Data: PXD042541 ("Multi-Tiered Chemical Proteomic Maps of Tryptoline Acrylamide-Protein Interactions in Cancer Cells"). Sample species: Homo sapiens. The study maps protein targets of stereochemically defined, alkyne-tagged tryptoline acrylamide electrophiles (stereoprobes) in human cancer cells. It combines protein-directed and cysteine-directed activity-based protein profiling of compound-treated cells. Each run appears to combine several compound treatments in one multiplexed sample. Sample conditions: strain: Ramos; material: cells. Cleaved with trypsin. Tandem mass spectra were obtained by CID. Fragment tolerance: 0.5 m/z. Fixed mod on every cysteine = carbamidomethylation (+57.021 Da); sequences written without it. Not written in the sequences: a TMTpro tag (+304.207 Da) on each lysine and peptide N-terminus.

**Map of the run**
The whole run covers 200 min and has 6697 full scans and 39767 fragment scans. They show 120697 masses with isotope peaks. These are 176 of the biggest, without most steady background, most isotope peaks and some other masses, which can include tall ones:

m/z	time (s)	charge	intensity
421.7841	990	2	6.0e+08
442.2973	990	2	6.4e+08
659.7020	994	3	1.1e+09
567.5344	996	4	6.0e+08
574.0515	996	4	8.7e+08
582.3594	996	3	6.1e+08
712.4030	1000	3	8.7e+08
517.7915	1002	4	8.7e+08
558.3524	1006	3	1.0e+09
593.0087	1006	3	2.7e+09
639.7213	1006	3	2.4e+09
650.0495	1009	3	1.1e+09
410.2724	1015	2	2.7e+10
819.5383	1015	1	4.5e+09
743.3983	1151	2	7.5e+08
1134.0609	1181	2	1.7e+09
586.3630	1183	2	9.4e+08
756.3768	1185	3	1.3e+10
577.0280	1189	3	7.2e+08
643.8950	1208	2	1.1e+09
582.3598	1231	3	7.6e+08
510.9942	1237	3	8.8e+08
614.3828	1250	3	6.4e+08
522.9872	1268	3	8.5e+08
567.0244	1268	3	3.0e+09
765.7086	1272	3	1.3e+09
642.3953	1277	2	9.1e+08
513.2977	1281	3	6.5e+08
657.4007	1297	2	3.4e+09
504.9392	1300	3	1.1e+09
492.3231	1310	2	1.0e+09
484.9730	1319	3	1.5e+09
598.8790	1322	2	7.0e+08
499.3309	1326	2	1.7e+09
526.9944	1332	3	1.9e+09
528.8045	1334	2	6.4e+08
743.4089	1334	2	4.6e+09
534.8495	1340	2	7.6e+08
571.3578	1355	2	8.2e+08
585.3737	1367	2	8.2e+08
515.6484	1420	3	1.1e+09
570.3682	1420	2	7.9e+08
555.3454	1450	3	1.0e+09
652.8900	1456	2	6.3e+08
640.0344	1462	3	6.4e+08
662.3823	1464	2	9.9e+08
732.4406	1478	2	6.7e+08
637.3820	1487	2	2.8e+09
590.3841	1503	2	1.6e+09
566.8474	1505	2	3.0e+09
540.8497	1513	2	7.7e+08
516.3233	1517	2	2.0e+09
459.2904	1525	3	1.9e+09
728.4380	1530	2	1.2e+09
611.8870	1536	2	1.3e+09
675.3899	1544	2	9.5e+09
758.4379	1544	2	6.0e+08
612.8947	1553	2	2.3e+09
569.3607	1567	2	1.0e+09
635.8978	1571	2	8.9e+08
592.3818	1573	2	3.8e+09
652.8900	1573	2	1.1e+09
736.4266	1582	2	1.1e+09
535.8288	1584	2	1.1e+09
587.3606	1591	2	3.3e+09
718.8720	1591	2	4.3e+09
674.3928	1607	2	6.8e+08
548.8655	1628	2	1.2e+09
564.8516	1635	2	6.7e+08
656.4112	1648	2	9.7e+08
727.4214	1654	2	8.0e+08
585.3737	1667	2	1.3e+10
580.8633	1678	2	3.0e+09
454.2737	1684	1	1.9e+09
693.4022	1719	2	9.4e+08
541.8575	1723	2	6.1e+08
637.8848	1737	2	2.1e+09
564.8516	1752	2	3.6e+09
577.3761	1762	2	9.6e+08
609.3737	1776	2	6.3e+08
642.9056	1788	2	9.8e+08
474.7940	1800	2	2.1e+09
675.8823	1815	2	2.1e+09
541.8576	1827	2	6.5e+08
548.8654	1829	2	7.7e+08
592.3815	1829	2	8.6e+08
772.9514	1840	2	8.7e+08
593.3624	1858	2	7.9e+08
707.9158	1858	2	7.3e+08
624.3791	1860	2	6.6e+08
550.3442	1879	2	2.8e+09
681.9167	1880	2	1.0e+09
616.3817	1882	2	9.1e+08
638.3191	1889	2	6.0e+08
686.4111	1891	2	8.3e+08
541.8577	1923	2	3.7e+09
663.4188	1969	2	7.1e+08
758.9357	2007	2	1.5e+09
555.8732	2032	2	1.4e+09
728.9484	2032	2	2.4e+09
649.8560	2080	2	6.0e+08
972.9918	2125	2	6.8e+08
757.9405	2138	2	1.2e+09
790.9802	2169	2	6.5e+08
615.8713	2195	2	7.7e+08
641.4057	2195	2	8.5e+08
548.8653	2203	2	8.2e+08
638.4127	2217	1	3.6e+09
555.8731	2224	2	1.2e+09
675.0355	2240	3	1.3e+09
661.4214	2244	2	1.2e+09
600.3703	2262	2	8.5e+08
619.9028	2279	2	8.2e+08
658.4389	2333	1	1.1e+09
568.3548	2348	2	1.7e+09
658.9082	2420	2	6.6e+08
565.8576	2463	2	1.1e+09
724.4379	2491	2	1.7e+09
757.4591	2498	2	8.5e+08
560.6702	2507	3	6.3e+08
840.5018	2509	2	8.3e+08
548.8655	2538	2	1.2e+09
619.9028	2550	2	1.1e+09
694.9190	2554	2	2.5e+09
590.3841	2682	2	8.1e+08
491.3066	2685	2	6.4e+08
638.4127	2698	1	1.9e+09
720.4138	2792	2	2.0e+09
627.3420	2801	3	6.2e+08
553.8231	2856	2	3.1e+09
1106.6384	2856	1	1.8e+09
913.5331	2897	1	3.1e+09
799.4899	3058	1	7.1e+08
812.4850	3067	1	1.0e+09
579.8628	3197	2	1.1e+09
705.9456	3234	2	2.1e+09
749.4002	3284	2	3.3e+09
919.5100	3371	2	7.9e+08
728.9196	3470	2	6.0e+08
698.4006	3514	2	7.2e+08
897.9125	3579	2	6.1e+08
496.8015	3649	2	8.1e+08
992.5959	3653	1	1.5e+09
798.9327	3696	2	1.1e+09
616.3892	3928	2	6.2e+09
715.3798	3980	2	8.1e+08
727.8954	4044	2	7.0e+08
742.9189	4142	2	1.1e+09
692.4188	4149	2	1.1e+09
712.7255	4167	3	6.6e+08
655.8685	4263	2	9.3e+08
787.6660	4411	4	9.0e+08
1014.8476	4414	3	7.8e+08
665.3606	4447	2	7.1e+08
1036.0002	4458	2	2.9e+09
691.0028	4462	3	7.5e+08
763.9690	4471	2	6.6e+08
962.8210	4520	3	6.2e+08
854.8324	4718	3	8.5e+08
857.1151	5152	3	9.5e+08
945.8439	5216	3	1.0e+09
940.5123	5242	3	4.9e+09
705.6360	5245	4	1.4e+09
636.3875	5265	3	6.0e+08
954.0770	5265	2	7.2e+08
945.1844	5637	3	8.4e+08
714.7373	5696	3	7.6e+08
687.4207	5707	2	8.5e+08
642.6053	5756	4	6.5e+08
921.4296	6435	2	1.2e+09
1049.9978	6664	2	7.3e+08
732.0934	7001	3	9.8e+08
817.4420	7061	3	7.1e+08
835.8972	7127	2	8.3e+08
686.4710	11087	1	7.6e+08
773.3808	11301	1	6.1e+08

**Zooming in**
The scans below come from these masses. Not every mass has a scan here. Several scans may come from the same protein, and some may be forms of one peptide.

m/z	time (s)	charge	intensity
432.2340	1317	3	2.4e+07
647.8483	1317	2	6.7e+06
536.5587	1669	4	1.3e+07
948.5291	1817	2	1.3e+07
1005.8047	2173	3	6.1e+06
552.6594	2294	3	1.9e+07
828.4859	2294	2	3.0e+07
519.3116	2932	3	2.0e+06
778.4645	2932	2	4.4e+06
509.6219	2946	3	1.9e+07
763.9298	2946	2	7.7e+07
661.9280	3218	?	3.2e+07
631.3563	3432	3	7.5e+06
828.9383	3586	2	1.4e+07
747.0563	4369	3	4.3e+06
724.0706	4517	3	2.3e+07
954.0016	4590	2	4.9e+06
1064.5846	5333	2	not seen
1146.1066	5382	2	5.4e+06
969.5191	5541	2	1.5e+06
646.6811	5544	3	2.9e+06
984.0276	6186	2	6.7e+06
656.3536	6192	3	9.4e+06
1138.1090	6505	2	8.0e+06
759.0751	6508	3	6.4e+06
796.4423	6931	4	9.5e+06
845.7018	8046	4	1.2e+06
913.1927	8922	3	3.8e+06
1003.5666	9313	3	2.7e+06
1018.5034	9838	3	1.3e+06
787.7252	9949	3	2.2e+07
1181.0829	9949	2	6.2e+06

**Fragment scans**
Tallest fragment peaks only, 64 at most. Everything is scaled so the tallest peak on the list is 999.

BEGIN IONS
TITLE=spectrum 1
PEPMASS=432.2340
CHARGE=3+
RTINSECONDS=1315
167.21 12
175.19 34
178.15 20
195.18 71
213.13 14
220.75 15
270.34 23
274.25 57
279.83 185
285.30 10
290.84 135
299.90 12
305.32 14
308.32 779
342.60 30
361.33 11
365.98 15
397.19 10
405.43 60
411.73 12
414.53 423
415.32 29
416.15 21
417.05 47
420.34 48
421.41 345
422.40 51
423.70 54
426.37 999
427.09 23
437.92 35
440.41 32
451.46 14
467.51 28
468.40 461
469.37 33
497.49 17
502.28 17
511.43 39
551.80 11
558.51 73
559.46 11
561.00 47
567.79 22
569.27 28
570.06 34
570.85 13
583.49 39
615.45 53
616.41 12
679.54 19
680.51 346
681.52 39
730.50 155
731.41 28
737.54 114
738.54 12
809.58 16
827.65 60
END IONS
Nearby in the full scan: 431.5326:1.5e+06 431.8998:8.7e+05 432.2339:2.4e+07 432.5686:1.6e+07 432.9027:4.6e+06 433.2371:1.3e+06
Fragment assignments: y1 = 175.19; y2 = 274.25; y4++ = 279.83; y5++ = 308.32; y7++ = 414.53; y3 = 421.41; y3 M+1 = 422.40; parent-H2O+++ = 426.37; b5++ = 437.92; a1 = 440.41; b1 = 468.40; b1 M+1 = 469.37; b6++ = 511.43; y4 = 558.51; y4 M+1 = 559.46; b7++ = 561.00; y5 = 615.45; y5 M+1 = 616.41; b3 = 680.51; b3 M+1 = 681.52; y6 = 730.50; y6 M+1 = 731.41; b4 = 737.54; b4 M+1 = 738.54; y7 = 827.65
Possible peptides:
1) YPN[+0.9840]GHFVR (very high, 99%)

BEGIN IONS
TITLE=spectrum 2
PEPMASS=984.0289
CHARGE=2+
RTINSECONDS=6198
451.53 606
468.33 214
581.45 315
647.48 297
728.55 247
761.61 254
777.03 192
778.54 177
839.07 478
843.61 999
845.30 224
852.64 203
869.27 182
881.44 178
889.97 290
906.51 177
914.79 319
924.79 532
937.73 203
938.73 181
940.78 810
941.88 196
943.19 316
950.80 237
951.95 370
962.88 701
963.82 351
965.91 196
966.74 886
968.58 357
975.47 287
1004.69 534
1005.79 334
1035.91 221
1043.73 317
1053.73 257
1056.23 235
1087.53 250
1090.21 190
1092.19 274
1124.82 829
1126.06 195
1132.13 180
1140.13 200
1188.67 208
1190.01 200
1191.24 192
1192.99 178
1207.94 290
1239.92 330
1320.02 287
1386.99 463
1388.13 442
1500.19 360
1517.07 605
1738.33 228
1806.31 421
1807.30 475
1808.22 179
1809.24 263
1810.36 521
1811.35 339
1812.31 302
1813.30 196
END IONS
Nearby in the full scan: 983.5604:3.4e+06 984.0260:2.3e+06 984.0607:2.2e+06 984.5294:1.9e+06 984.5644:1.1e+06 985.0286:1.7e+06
Fragment assignments: y1 = 451.53; b1 = 468.33; b2 = 581.45; b3 = 728.55; b4 = 843.61; b5 = 914.79; y5 = 924.79; parent-H2O++ = 975.47; y6-H2O = 1035.91; b6 = 1043.73; y6 = 1053.73; y7 = 1124.82; y8 = 1239.92; y9 = 1386.99; y9 M+1 = 1388.13; y10 = 1500.19; b10 = 1517.07
Possible peptides:
1) YIFDAECALEK (very high, 99%)

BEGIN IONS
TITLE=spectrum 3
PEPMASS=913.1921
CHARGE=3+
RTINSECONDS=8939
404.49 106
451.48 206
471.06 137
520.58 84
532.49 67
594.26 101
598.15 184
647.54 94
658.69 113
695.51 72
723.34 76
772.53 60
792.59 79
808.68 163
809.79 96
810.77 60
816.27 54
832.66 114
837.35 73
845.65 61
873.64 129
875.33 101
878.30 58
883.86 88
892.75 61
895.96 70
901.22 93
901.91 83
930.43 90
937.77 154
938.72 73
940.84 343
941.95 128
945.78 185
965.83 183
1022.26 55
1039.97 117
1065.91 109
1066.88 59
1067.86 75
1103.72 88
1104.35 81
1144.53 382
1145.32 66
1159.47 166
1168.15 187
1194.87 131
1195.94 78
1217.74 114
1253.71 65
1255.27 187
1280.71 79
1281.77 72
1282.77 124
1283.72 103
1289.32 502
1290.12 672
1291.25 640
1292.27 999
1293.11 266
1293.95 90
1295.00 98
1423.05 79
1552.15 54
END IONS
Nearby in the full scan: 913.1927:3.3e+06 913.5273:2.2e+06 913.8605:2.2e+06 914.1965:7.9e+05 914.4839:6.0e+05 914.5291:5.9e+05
Fragment assignments: b1 = 404.49; y1 = 451.48; y3++ = 471.06; y4++ = 520.58; b2 = 532.49; y5++ = 594.26; b7++ = 598.15; b8++ = 647.54; y6++ = 658.69; b3 = 695.51; y7++ = 723.34; y8++ = 772.53; b4 = 808.68; b4 M+1 = 809.79; y9++ = 837.35; y2 = 883.86; y10++ = 901.22; b5 = 937.77; b5 M+1 = 938.72; y3 = 940.84; y3 M+1 = 941.95; y11++ = 965.83; y12++ = 1022.26; y4 = 1039.97; b6 = 1065.91; b6 M+1 = 1066.88; y13++ = 1103.72; b14++ = 1144.53; b7 = 1194.87; b7 M+1 = 1195.94; b9 = 1423.05; b10 = 1552.15
Possible peptides:
1) VQYLEQEVEEFVGKK (very high, 99%)

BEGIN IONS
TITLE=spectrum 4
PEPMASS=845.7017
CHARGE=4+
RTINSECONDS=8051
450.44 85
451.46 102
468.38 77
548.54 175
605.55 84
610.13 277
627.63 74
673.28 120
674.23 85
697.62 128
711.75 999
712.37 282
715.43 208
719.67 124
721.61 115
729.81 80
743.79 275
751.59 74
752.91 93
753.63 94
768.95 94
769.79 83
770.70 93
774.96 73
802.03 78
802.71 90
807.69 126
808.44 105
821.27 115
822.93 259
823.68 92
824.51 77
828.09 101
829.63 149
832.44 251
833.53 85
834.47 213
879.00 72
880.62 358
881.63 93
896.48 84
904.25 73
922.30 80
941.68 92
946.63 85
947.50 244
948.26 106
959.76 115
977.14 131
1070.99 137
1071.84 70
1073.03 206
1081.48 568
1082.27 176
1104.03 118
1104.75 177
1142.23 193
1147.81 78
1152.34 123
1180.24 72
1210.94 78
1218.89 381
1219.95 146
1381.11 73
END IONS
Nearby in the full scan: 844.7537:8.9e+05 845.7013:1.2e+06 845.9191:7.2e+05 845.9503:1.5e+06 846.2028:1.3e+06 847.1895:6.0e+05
Fragment assignments: y1 = 451.46; y2 = 548.54; y3 = 605.55; y4 = 719.67; b4 = 751.59; y5 = 832.44; y5 M+1 = 833.53; b5 = 880.62; b5 M+1 = 881.63; y14++ = 904.25; y6 or y15++ = 947.50; y18++ = 1081.48; b19-H2O++ = 1142.23; b8 = 1218.89; b8 M+1 = 1219.95
Possible peptides:
1) M[+15.9949]SLVEPQIPGISIPTDTSNMDLNGPK as its M+1 isotope (high, 85%)

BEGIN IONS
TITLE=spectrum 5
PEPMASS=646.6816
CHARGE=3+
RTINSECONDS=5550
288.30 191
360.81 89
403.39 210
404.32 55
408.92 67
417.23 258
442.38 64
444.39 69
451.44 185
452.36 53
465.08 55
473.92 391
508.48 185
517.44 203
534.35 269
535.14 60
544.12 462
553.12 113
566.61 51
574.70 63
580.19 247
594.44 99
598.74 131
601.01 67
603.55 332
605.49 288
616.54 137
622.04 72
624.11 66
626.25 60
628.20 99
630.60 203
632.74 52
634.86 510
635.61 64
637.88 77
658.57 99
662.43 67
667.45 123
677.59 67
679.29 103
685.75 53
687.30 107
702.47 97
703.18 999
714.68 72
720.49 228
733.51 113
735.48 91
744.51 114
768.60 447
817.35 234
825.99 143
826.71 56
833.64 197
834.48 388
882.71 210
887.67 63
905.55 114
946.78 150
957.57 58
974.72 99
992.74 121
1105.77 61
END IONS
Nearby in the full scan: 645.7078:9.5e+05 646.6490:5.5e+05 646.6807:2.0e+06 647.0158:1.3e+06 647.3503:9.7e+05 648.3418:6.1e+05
Fragment assignments: y2 = 288.30; y3 = 403.39; y3 M+1 = 404.32; y7-H2O++ = 408.92; y8-H2O++ = 444.39; b6++ = 473.92; b7-H2O++ = 508.48; b7++ or y4-NH3 = 517.44; y4 = 534.35; b8-H2O++ = 544.12; b8++ = 553.12; b9-H2O++ = 594.44; y11-H2O++ = 601.01; b9++ = 603.55; y5 = 605.49; b10-H2O++ = 658.57; b10++ = 667.45; b4-H2O = 702.47; b11++ = 703.18; b4 = 720.49; y6 = 733.51; b12++ = 768.60; b13++ = 825.99; b5 = 833.64; y7 = 834.48; b14++ = 882.71; y8 = 905.55; b6 = 946.78; y9 = 992.74; y10 = 1105.77
Possible peptides:
1) DTQALLSATQAMDLR (very high, 99%)

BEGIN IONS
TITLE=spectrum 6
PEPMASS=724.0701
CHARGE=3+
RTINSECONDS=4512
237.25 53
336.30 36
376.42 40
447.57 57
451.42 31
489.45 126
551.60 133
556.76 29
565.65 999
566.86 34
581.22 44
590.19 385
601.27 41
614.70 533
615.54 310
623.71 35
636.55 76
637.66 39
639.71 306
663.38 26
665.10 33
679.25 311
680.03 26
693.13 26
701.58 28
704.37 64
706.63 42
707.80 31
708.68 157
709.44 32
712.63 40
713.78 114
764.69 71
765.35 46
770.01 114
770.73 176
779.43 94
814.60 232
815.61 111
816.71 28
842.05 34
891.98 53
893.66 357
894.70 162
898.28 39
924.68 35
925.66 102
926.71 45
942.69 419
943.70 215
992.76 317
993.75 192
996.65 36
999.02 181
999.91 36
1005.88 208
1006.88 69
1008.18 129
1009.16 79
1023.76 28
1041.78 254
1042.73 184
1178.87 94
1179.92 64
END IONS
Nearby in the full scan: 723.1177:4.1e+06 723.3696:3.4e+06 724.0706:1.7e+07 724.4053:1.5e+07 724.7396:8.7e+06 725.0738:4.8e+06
Fragment assignments: b1 = 376.42; b2 = 489.45; b7++ = 565.65; y10++ = 590.19; b8++ or y5 = 614.70; b3 = 636.55; b3 M+1 = 637.66; y11++ = 639.71; b9++ = 679.25; b10-H2O++ = 713.78; b4 = 764.69; b11-H2O++ = 770.01; b11++ = 779.43; y7 = 814.60; y7 M+1 = 815.61; b5 = 893.66; b5 M+1 = 894.70; y15++ = 898.28; y8-H2O = 924.68; y8-NH3 = 925.66; y8-NH3 M+1 = 926.71; y8 = 942.69; y8 M+1 = 943.70; b6 = 992.76; b6 M+1 = 993.75; b15++ = 999.02; y9-H2O = 1023.76; y9 = 1041.78; y9 M+1 = 1042.73; y10 = 1178.87; y10 M+1 = 1179.92
Possible peptides:
1) AIFQEVHVQSLPQVDR (very high, 99%)

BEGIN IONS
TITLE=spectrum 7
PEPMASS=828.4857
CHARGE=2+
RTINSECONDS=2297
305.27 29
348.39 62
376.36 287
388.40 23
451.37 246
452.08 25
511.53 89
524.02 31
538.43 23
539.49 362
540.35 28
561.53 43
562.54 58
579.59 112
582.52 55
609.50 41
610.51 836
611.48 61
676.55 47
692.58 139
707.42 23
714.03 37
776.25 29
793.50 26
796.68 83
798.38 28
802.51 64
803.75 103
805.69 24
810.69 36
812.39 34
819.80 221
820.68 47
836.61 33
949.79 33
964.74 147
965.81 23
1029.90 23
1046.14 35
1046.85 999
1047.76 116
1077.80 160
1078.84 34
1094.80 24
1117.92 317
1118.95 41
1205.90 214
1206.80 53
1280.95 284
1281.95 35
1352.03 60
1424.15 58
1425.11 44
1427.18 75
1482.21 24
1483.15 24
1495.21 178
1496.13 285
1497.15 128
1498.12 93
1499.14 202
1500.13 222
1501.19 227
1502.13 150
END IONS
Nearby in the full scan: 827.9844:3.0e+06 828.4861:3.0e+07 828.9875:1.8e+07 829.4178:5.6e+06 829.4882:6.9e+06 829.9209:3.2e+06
Fragment assignments: a1 = 348.39; b1 = 376.36; y1 = 451.37; a2 = 511.53; y6++ = 524.02; b2 = 539.49; b2 M+1 = 540.35; y2-H2O = 561.53; y2-NH3 = 562.54; y2 = 579.59; a3 = 582.52; b3 = 610.51; b3 M+1 = 611.48; y3 = 692.58; y4-NH3 = 803.75; parent-H2O++ = 819.80; b5 = 836.61; y5 = 949.79; b6 = 964.74; b6 M+1 = 965.81; y6 = 1046.85; y6 M+1 = 1047.76; b7 = 1077.80; b7 M+1 = 1078.84; y7 = 1117.92; y7 M+1 = 1118.95; b8 = 1205.90; b8 M+1 = 1206.80; y8 = 1280.95; y8 M+1 = 1281.95
Possible peptides:
1) AYAPEQLQK (very high, 99%)

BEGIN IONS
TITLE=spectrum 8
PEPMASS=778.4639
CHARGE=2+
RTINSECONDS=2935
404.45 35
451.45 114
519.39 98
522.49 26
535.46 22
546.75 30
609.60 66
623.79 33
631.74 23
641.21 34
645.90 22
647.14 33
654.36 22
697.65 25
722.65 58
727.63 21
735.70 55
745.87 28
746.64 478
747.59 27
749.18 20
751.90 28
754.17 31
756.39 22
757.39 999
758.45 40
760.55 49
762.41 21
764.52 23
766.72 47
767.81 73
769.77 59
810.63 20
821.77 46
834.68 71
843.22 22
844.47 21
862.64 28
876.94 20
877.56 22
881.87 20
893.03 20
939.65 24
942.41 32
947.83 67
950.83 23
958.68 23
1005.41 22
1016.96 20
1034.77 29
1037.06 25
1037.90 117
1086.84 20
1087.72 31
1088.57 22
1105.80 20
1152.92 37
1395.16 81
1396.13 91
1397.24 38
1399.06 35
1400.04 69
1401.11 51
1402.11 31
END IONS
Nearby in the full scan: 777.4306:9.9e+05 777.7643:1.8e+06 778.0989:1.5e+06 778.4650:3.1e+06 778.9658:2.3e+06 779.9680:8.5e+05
Fragment assignments: b1 = 404.45; y1 = 451.45; b2 = 519.39; y2 = 522.49; y3 = 609.60; y4 = 722.65; b4 = 735.70; y5 = 821.77; b5 = 834.68; b6 = 947.83; y6 = 950.83; b7 = 1034.77; y7 = 1037.90; b8-H2O = 1087.72; b8-H2O M+1 = 1088.57; b8 = 1105.80; y8 = 1152.92
Possible peptides:
1) VDSEVLSAK (very high, 99%)

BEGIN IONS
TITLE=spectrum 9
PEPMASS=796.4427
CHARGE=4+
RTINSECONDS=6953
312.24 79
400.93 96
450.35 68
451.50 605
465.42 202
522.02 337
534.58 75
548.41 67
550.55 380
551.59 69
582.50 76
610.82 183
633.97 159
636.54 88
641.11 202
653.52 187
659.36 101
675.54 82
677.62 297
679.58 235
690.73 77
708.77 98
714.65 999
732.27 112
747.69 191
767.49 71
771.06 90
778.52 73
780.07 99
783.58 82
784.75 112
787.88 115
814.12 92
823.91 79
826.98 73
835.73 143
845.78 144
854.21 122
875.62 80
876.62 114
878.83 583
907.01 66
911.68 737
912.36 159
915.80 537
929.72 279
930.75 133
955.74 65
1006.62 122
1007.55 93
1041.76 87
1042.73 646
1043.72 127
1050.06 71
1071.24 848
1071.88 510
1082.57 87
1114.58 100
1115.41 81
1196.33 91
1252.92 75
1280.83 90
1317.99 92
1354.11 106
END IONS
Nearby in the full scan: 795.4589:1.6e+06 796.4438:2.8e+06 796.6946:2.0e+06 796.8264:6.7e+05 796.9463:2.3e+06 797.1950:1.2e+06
Fragment assignments: y1 = 451.50; b5++ = 465.42; b6++ = 522.02; y2 = 550.55; y2 M+1 = 551.59; b2 = 582.50; b3-NH3 = 636.54; b3 = 653.52; b9++ = 677.62; y3 = 679.58; y13+++ = 714.65; b4-NH3 = 783.58; y10++ = 915.80; b5 = 929.72; b5 M+1 = 930.75; y5 = 955.74; b12++ = 1006.62; b6 = 1042.73; b6 M+1 = 1043.72; y13++ = 1071.24; b15++ = 1196.33; b16++ = 1252.92
Possible peptides:
1) NYAFEIPDVPEKSEYLEVK (very high, 99%)

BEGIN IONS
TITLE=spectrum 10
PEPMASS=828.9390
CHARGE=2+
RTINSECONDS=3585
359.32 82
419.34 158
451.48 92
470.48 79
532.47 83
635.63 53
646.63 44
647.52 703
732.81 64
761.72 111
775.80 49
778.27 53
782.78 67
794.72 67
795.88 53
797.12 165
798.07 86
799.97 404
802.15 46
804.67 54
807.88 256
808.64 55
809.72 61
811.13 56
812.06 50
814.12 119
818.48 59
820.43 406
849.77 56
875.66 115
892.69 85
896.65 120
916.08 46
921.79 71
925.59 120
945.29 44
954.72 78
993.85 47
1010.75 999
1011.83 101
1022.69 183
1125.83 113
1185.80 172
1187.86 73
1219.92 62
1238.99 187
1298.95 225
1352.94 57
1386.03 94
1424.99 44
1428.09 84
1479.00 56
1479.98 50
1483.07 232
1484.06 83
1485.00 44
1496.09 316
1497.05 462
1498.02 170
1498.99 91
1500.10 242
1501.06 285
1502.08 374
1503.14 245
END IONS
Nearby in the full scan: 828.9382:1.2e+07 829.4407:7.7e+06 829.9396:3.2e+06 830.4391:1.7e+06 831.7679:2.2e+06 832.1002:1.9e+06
Fragment assignments: y3 = 359.32; b1 = 419.34; b2 = 532.47; y5 = 635.63; b3 = 647.52; b4 = 761.72; y6 = 782.78; b5 = 818.48; parent-H2O++ = 820.43; b6 = 875.66; y8 = 896.65; y9 = 1010.75; y9 M+1 = 1011.83; b7 = 1022.69; y10 = 1125.83; b8 = 1185.80; y11 = 1238.99; b9 = 1298.95; b10 = 1386.03; b11 = 1483.07; b11 M+1 = 1484.06
Possible peptides:
1) NLDNGGFYISPR (very high, 99%)

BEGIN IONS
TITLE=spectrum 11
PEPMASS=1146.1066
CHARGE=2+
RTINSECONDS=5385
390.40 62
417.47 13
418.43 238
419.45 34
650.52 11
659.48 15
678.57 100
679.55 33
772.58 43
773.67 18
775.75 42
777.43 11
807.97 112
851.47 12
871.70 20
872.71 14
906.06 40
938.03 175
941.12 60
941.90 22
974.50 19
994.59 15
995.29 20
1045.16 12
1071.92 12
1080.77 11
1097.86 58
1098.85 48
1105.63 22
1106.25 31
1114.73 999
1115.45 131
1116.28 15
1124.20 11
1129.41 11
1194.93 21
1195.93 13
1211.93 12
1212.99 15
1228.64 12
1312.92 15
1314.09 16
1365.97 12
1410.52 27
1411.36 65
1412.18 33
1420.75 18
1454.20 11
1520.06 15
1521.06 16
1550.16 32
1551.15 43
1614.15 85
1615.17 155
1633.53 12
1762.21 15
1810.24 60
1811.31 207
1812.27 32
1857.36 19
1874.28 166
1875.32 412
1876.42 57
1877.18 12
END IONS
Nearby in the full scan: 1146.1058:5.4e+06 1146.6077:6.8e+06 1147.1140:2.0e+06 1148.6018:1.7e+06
Fragment assignments: a1 = 390.40; b1 = 418.43; b1 M+1 = 419.45; b3 = 678.57; b3 M+1 = 679.55; y6 = 772.58; y6 M+1 = 773.67; b4 = 775.75; y9 = 1097.86; y9 M+1 = 1098.85; b11 = 1520.06; b11 M+1 = 1521.06; y14 = 1614.15; b12-H2O = 1615.17; y16 = 1874.28; b14 = 1875.32; b14 M+1 = 1876.42
Possible peptides:
1) IPYPGM[+15.9949]TNPEVIQNLER (very high, 99%)

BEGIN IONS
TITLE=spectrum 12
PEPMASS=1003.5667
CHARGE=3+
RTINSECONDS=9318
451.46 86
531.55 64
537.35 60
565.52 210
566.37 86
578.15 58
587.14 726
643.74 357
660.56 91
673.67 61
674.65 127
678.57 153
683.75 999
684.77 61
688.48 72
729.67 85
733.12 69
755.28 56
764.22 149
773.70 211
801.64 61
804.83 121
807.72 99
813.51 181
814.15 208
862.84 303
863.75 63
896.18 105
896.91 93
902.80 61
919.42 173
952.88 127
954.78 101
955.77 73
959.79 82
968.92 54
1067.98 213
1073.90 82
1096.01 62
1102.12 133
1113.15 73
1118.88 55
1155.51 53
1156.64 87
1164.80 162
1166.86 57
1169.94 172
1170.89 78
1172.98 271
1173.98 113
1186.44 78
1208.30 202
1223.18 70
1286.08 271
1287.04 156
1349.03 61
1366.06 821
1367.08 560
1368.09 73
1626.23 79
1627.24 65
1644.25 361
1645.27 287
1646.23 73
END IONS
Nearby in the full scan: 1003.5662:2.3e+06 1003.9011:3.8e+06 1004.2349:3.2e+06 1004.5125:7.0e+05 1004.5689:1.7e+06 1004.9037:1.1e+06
Fragment assignments: y1 = 451.46; b2 = 531.55; y2 = 565.52; y2 M+1 = 566.37; b8++ = 587.14; b3 = 660.56; y3 = 678.57; y9++ = 683.75; b11++ = 729.67; y10++ = 733.12; b12-H2O++ = 764.22; b4 = 773.70; y4 = 807.72; y13++ = 862.84; y14++ = 919.42; y5 = 954.78; y5 M+1 = 955.77; b6 = 959.79; y15++ = 968.92; b7 = 1073.90; y18++ = 1118.88; y7 = 1169.94; y7 M+1 = 1170.89; b8 = 1172.98; b8 M+1 = 1173.98; b9 = 1286.08; b9 M+1 = 1287.04; y9-NH3 = 1349.03; y9 = 1366.06; y9 M+1 = 1367.08; b13-H2O = 1626.23; b13-H2O M+1 = 1627.24; b13 = 1644.25; b13 M+1 = 1645.27
Possible peptides:
1) LIEIGENVLN[+0.9840]GSVPVSQFEINK (high, 90%)

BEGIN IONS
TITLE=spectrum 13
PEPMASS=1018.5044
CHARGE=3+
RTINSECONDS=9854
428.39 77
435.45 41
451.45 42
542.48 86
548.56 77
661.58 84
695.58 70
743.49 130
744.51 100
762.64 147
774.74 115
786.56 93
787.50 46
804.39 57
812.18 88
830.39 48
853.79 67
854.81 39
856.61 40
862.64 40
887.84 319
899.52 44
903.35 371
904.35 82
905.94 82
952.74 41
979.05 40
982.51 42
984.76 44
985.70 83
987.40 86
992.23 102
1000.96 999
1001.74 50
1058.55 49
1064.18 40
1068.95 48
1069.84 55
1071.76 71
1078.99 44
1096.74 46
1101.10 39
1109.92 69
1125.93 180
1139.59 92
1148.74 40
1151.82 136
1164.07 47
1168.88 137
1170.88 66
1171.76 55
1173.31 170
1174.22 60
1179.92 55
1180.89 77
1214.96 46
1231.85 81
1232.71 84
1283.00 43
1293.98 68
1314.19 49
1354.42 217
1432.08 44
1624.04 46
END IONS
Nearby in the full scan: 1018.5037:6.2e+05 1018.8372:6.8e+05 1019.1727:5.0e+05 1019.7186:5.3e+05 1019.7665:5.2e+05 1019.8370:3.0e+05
Fragment assignments: y4 = 428.39; y5 = 542.48; b11++ = 762.64; y7 = 786.56; y7 M+1 = 787.50; b12++ = 812.18; b13-H2O++ = 853.79; b13++ = 862.64; y8 = 899.52; b14-H2O++ = 903.35; b15++ = 992.23; y9 = 1000.96; y10 = 1071.76; b7 = 1096.74; b18-H2O++ = 1125.93; y11 = 1231.85
Possible peptides:
1) DAIMETMADQIVTVCATLDENPGVR (high, 90%)

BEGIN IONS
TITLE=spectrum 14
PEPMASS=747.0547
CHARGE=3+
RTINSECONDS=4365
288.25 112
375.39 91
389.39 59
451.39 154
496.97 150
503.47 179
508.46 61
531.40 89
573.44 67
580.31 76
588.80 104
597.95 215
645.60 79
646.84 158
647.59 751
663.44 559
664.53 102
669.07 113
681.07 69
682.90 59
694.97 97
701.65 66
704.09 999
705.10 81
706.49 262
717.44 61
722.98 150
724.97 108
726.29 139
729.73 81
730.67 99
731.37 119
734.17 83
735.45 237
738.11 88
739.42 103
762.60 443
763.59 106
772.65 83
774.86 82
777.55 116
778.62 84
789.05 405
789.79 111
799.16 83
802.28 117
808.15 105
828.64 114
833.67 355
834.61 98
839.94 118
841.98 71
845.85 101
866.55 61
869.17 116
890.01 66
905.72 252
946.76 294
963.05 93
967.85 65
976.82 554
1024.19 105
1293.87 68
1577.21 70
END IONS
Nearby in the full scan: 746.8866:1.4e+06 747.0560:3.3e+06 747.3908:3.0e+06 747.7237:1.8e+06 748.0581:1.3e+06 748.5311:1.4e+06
Fragment assignments: y2 = 288.25; y3 = 375.39; b5++ = 389.39; y4 = 503.47; b9++ = 597.95; y5-H2O = 645.60; b10++ = 647.59; y5 = 663.44; y5 M+1 = 664.53; b11-H2O++ = 694.97; b11++ = 704.09; b4 = 706.49; b12-H2O++ = 730.67; b12++ = 739.42; y6 = 762.60; y6 M+1 = 763.59; b5 = 777.55; b13++ = 789.05; y15-H2O++ = 808.15; y7 = 833.67; y7 M+1 = 834.61; b14++ = 869.17; b6 = 905.72; y8 = 946.76; b16-H2O++ = 967.85; b16++ = 976.82; b17-H2O++ = 1024.19; b10 = 1293.87; b13 = 1577.21
Possible peptides:
1) GNMVAQSSDVIAVCQSLR (very high, 99%)

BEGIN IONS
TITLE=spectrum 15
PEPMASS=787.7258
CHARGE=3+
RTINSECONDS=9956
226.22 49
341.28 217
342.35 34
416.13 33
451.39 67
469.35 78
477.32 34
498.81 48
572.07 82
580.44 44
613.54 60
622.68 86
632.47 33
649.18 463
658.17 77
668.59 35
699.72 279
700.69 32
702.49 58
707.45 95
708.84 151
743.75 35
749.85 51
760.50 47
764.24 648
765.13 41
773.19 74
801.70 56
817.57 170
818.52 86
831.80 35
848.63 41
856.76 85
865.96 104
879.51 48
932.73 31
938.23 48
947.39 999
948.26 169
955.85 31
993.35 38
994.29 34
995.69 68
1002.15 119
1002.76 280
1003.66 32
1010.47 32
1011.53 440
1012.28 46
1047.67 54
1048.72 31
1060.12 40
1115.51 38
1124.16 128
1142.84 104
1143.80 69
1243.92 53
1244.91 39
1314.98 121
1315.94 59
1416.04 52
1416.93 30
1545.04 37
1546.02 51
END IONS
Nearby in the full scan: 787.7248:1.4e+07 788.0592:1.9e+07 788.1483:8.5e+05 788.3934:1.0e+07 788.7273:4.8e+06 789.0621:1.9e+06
Fragment assignments: y2-H2O = 226.22; y3 = 341.28; y4-H2O = 451.39; y4 = 469.35; b7++ = 572.07; b8++ = 622.68; y5 = 632.47; b9-H2O++ = 649.18; b9++ = 658.17; b10-H2O++ = 699.72; b10++ = 708.84; y6 = 760.50; b11-H2O++ = 764.24; b11++ = 773.19; b12++ = 801.70; y7 = 817.57; y7 M+1 = 818.52; b5 = 848.63; b13-H2O++ = 856.76; b14-H2O++ = 938.23; b14++ = 947.39; b6 = 995.69; b15-H2O++ = 1002.15; y9 = 1047.67; y9 M+1 = 1048.72; b7 = 1142.84; b7 M+1 = 1143.80; b8 = 1243.92; b8 M+1 = 1244.91; b9 = 1314.98; b9 M+1 = 1315.94; b11 = 1545.04
Possible peptides:
1) SVLEDFFTATEGQYQPQP (high, 90%)

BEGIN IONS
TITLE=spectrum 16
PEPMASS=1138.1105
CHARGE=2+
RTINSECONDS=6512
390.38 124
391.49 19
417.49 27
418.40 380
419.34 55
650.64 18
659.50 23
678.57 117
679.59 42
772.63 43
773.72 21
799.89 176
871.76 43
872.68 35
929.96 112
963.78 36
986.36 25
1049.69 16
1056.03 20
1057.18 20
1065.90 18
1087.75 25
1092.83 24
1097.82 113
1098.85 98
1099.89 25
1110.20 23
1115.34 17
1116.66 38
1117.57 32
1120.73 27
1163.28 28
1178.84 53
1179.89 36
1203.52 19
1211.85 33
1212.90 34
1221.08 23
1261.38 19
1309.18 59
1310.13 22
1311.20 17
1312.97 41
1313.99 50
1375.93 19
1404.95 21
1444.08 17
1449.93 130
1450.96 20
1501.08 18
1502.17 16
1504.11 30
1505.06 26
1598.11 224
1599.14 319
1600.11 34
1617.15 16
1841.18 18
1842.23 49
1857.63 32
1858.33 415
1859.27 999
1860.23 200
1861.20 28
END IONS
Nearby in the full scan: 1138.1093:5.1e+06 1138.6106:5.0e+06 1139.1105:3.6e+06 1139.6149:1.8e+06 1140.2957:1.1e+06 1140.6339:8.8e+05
Against scan 11, the neutral mass is about 15.99 Da lighter. Recurring here: that scan's b1, b3, y6 and y9. Moved by the same mass: scan 11's b11 to 1504.11, b14 to 1859.27, y14 to 1598.11, y16 to 1858.33.
Fragment assignments: a1 = 390.38; y3 = 417.49; b1 = 418.40; b1 M+1 = 419.34; a3 = 650.64; y5 = 659.50; b3 = 678.57; b3 M+1 = 679.59; y6 = 772.63; y6 M+1 = 773.72; y14++ = 799.89; y7 = 871.76; y16++ = 929.96; b6 = 963.78; y9 = 1097.82; y9 M+1 = 1098.85; b8 = 1178.84; b8 M+1 = 1179.89; y10 = 1211.85; y11 = 1312.97; b10 = 1404.95; b11 = 1504.11; b11 M+1 = 1505.06; y14 = 1598.11; b12-H2O = 1599.14; b12 = 1617.15; b14-NH3 = 1842.23; y16 = 1858.33; b14 = 1859.27; b14 M+1 = 1860.23
Possible peptides:
1) IPYPGMTNPEVIQNLER (very high, 99%)

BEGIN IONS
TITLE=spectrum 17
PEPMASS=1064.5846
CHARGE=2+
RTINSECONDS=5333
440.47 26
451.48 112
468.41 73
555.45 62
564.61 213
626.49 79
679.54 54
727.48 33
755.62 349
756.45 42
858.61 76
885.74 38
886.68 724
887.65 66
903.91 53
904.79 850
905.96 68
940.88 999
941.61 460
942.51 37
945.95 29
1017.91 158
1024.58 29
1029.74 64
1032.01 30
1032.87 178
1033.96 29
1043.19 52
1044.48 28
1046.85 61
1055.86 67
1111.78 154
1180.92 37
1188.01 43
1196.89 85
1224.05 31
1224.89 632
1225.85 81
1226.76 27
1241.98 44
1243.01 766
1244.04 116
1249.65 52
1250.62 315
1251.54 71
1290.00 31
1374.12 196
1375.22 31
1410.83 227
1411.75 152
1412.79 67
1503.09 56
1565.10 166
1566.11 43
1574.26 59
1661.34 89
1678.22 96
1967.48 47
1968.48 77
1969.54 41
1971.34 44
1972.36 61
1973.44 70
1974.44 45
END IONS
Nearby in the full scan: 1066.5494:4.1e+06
Fragment assignments: a1 = 440.47; y1 = 451.48; b1 = 468.41; b2 = 555.45; y2 = 564.61; b3 = 626.49; y3 = 679.54; b4 = 755.62; b4 M+1 = 756.45; a5 = 858.61; b5 = 886.68; b5 M+1 = 887.65; y5 = 904.79; y5 M+1 = 905.96; y6 = 1017.91; parent-H2O++ = 1055.86; b7 = 1111.78; a8 = 1196.89; b8 = 1224.89; b8 M+1 = 1225.85; y8 = 1243.01; y8 M+1 = 1244.04; y9 = 1374.12; y9 M+1 = 1375.22; y10 = 1503.09; b11 = 1565.10; b11 M+1 = 1566.11; b12 = 1678.22
Possible peptides:
1) YSAEMPQLPQDLK (very high, 99%)

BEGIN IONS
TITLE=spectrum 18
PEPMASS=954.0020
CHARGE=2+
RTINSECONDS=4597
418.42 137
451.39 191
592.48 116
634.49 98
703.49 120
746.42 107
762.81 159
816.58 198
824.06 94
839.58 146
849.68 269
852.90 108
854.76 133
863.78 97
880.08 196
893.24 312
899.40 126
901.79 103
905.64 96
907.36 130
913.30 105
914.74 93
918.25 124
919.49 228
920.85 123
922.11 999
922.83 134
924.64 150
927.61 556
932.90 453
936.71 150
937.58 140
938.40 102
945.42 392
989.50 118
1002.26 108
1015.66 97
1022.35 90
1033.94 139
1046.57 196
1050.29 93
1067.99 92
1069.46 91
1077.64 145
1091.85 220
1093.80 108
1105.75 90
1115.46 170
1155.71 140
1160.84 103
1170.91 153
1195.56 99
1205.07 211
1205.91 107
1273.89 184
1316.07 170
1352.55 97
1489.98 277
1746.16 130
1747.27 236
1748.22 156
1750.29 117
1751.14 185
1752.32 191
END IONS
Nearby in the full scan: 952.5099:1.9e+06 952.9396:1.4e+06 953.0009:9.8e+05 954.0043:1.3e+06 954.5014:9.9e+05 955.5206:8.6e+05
Fragment assignments: b1 = 418.42; b3 = 634.49; y5 = 703.49; y6 = 816.58; b5 = 849.68; parent-H2O++ = 945.42; b7 = 1091.85; y10 = 1273.89; y12 = 1489.98
Possible peptides:
1) LSESQLELNWNNR (very high, 99%)

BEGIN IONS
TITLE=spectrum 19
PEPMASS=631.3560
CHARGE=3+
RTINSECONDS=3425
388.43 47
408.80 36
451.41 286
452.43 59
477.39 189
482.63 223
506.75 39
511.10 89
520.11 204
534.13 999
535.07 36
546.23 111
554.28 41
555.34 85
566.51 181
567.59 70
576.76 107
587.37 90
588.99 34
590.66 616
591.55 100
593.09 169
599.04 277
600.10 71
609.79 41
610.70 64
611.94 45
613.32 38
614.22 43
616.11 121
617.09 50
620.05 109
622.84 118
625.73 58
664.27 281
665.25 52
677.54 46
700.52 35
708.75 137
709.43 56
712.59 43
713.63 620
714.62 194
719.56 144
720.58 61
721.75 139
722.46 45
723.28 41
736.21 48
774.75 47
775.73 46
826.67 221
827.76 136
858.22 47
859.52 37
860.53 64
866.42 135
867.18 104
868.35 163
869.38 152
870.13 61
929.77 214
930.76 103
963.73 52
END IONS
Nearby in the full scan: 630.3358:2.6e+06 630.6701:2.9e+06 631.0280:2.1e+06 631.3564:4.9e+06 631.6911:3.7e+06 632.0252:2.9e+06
Fragment assignments: y1 = 451.41; y1 M+1 = 452.43; b2 = 477.39; y5++ = 482.63; b7++ = 534.13; y2 = 566.51; y2 M+1 = 567.59; y7++ = 587.37; b8++ = 590.66; b9++ = 664.27; y9++ = 708.75; y3 = 713.63; y3 M+1 = 714.62; b4 = 719.56; b4 M+1 = 720.58; b10++ = 721.75; y4 = 826.67; y4 M+1 = 827.76; b6 = 929.77; b6 M+1 = 930.76; y5 = 963.73
Possible peptides:
1) GDNQPLHIFDK (very high, 99%)

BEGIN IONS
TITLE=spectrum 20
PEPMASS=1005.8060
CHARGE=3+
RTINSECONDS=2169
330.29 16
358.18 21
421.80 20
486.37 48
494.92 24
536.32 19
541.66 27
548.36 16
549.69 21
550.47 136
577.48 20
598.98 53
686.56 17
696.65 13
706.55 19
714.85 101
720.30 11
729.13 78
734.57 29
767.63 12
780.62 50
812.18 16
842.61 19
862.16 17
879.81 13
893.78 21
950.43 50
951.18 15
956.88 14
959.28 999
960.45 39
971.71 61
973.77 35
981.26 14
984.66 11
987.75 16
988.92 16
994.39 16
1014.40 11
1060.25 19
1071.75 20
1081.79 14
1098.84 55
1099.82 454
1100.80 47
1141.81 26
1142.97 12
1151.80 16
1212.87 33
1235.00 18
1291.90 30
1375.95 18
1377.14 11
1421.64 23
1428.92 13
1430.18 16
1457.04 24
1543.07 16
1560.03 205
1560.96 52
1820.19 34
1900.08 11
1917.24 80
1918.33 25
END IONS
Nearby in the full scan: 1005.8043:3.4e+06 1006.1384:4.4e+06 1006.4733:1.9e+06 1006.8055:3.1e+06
Fragment assignments: b5++ = 358.18; a4 = 549.69; b4 = 577.48; b9++ = 598.98; b5 = 714.85; b11++ = 729.13; y6 = 734.57; y13++ = 780.62; b14-H2O++ = 893.78; y16++ = 959.28; b7 = 971.71; y9 = 1098.84; b8 = 1099.82; b8 M+1 = 1100.80; b18++ = 1141.81; y10 = 1212.87; b20++ = 1291.90; b23++ = 1421.64; b11 = 1457.04; y13 = 1560.03; y13 M+1 = 1560.96; y15 = 1820.19; y16 = 1917.24
Possible peptides:
1) AGGSHQEQPPYPSYNSNYWNSTAR (very high, 99%)

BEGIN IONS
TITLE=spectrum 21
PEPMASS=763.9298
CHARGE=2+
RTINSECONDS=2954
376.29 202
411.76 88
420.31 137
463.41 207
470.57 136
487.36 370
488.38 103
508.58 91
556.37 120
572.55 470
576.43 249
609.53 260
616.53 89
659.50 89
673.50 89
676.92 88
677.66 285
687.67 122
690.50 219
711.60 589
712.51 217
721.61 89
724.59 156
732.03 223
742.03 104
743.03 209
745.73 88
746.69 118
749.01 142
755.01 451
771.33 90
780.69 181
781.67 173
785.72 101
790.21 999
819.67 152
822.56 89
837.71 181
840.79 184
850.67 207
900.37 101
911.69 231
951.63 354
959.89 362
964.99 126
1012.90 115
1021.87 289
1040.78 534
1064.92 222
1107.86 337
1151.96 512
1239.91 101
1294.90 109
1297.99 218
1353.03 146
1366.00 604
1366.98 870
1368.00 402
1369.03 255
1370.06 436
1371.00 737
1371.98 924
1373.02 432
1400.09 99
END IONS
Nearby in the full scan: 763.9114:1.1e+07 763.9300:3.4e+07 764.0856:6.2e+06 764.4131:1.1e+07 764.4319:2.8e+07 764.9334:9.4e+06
Fragment assignments: b1 = 376.29; b2 = 463.41; y4 = 487.36; y4 M+1 = 488.38; b3 = 576.43; y5 = 616.53; b4-H2O = 659.50; b4 = 677.66; y6 = 687.67; parent-H2O++ = 755.01; b5-H2O = 822.56; b5 = 840.79; y7 = 850.67; b6 = 911.69; y8 = 951.63; b7 = 1040.78; y9 = 1064.92; y10 = 1151.96; b9 = 1239.91; b10 = 1353.03
Possible peptides:
1) ASLTYAEAQLR (very high, 99%)

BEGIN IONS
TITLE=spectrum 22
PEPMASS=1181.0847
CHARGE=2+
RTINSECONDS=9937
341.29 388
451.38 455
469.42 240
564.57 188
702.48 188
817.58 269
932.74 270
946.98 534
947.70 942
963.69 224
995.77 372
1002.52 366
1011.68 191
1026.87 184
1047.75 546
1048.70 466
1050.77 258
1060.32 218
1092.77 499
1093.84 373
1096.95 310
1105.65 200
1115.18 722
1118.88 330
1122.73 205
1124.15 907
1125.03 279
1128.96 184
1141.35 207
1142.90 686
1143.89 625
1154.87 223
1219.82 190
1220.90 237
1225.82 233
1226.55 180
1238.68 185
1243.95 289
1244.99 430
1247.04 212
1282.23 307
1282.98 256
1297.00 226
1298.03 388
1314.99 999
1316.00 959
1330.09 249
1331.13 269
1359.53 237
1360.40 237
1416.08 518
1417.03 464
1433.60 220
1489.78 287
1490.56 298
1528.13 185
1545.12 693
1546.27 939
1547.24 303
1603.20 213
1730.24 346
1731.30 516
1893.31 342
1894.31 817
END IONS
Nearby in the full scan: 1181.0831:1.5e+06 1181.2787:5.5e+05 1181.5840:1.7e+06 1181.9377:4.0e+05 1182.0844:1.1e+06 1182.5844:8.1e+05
Same neutral mass as scan 15, at another charge and at about the same time. Shared peaks include scan 15's b7, b8, b9, b11, y3, y4, y7 and y9.
Fragment assignments: y3 = 341.29; y4-H2O = 451.38; y4 = 469.42; y7 = 817.58; b6 = 995.77; y9 = 1047.75; y10 = 1118.88; b7 = 1142.90; b7 M+1 = 1143.89; y11 = 1219.82; b8-H2O = 1225.82; b8 = 1243.95; b9-H2O = 1297.00; b9 = 1314.99; b9 M+1 = 1316.00; b10 = 1416.08; b10 M+1 = 1417.03; b11 = 1545.12; b13 = 1730.24; b14 = 1893.31
Possible peptides:
1) SVLEDFFTATEGQYQPQP (very high, 99%)

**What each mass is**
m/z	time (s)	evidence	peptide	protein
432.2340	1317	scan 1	YPN[+0.9840]GHFVR	DIS3 (or a close relative)
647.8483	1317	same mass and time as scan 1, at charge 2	YPN[+0.9840]GHFVR	DIS3 (or a close relative)
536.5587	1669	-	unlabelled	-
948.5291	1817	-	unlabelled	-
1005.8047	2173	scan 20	AGGSHQEQPPYPSYNSNYWNSTAR	BAG4
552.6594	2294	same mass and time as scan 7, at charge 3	AYAPEQLQK	POLA1
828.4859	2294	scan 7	AYAPEQLQK	POLA1
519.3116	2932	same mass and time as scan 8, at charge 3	VDSEVLSAK	MMS19
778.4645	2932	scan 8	VDSEVLSAK	MMS19
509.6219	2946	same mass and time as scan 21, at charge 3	ASLTYAEAQLR	DIS3
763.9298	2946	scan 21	ASLTYAEAQLR	DIS3
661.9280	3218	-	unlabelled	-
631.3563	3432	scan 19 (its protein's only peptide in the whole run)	GDNQPLHIFDK	PPWD1 (rests on one peptide)
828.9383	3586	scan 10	NLDNGGFYISPR	LCK
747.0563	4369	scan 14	GNMVAQSSDVIAVCQSLR	MMS19
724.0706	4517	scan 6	AIFQEVHVQSLPQVDR	MMS19
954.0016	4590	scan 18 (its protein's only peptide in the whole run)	LSESQLELNWNNR	IL2RG (rests on one peptide)
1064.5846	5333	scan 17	YSAEMPQLPQDLK	POLA1
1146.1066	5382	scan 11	IPYPGM[+15.9949]TNPEVIQNLER	LCK
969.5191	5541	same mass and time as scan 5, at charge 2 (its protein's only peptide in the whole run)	DTQALLSATQAMDLR	SLC26A6 (rests on one peptide)
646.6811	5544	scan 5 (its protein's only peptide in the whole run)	DTQALLSATQAMDLR	SLC26A6 (rests on one peptide)
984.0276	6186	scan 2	YIFDAECALEK	POLA1
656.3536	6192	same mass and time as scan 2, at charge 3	YIFDAECALEK	POLA1
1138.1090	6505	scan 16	IPYPGMTNPEVIQNLER	LCK
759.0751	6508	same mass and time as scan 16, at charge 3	IPYPGMTNPEVIQNLER	LCK
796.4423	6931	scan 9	NYAFEIPDVPEKSEYLEVK	POLA1
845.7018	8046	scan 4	M[+15.9949]SLVEPQIPGISIPTDTSNMDLNGPK as its M+1 isotope	DIS3
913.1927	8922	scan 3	VQYLEQEVEEFVGKK	BAG4
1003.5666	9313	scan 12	LIEIGENVLN[+0.9840]GSVPVSQFEINK	POLA1
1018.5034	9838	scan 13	DAIMETMADQIVTVCATLDENPGVR	STXBP3
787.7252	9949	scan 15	SVLEDFFTATEGQYQPQP	LCK
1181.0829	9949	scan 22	SVLEDFFTATEGQYQPQP	LCK

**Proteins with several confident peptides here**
- Scans 1, 4 and 21: 3 peptides of Exosome complex exonuclease RRP44 (DIS3, Q9Y2L1). These scans cover residues 411-418, 586-596 and 925-950 of its 958 residues. 1 of the peptides could also come from a close relative.
- Scans 2, 7, 9, 12 and 17: 5 peptides of DNA polymerase alpha catalytic subunit (POLA1, P09884). These scans cover residues 438-469, 1116-1137, 1192-1200 and 1397-1407 of its 1462 residues.
- Scans 3 and 20: 2 peptides of BAG family molecular chaperone regulator 4 (BAG4, O95429). These scans cover residues 85-108 and 390-404 of its 457 residues.
- Scans 6, 8 and 14: 3 peptides of MMS19 nucleotide excision repair protein homolog (MMS19, Q96T76). These scans cover residues 133-148, 267-275 and 586-603 of its 1030 residues.
- Scans 10, 11, 15, 16 and 22: 3 peptides of Tyrosine-protein kinase Lck (LCK, P06239). These scans cover residues 185-196, 439-455 and 492-509 of its 509 residues.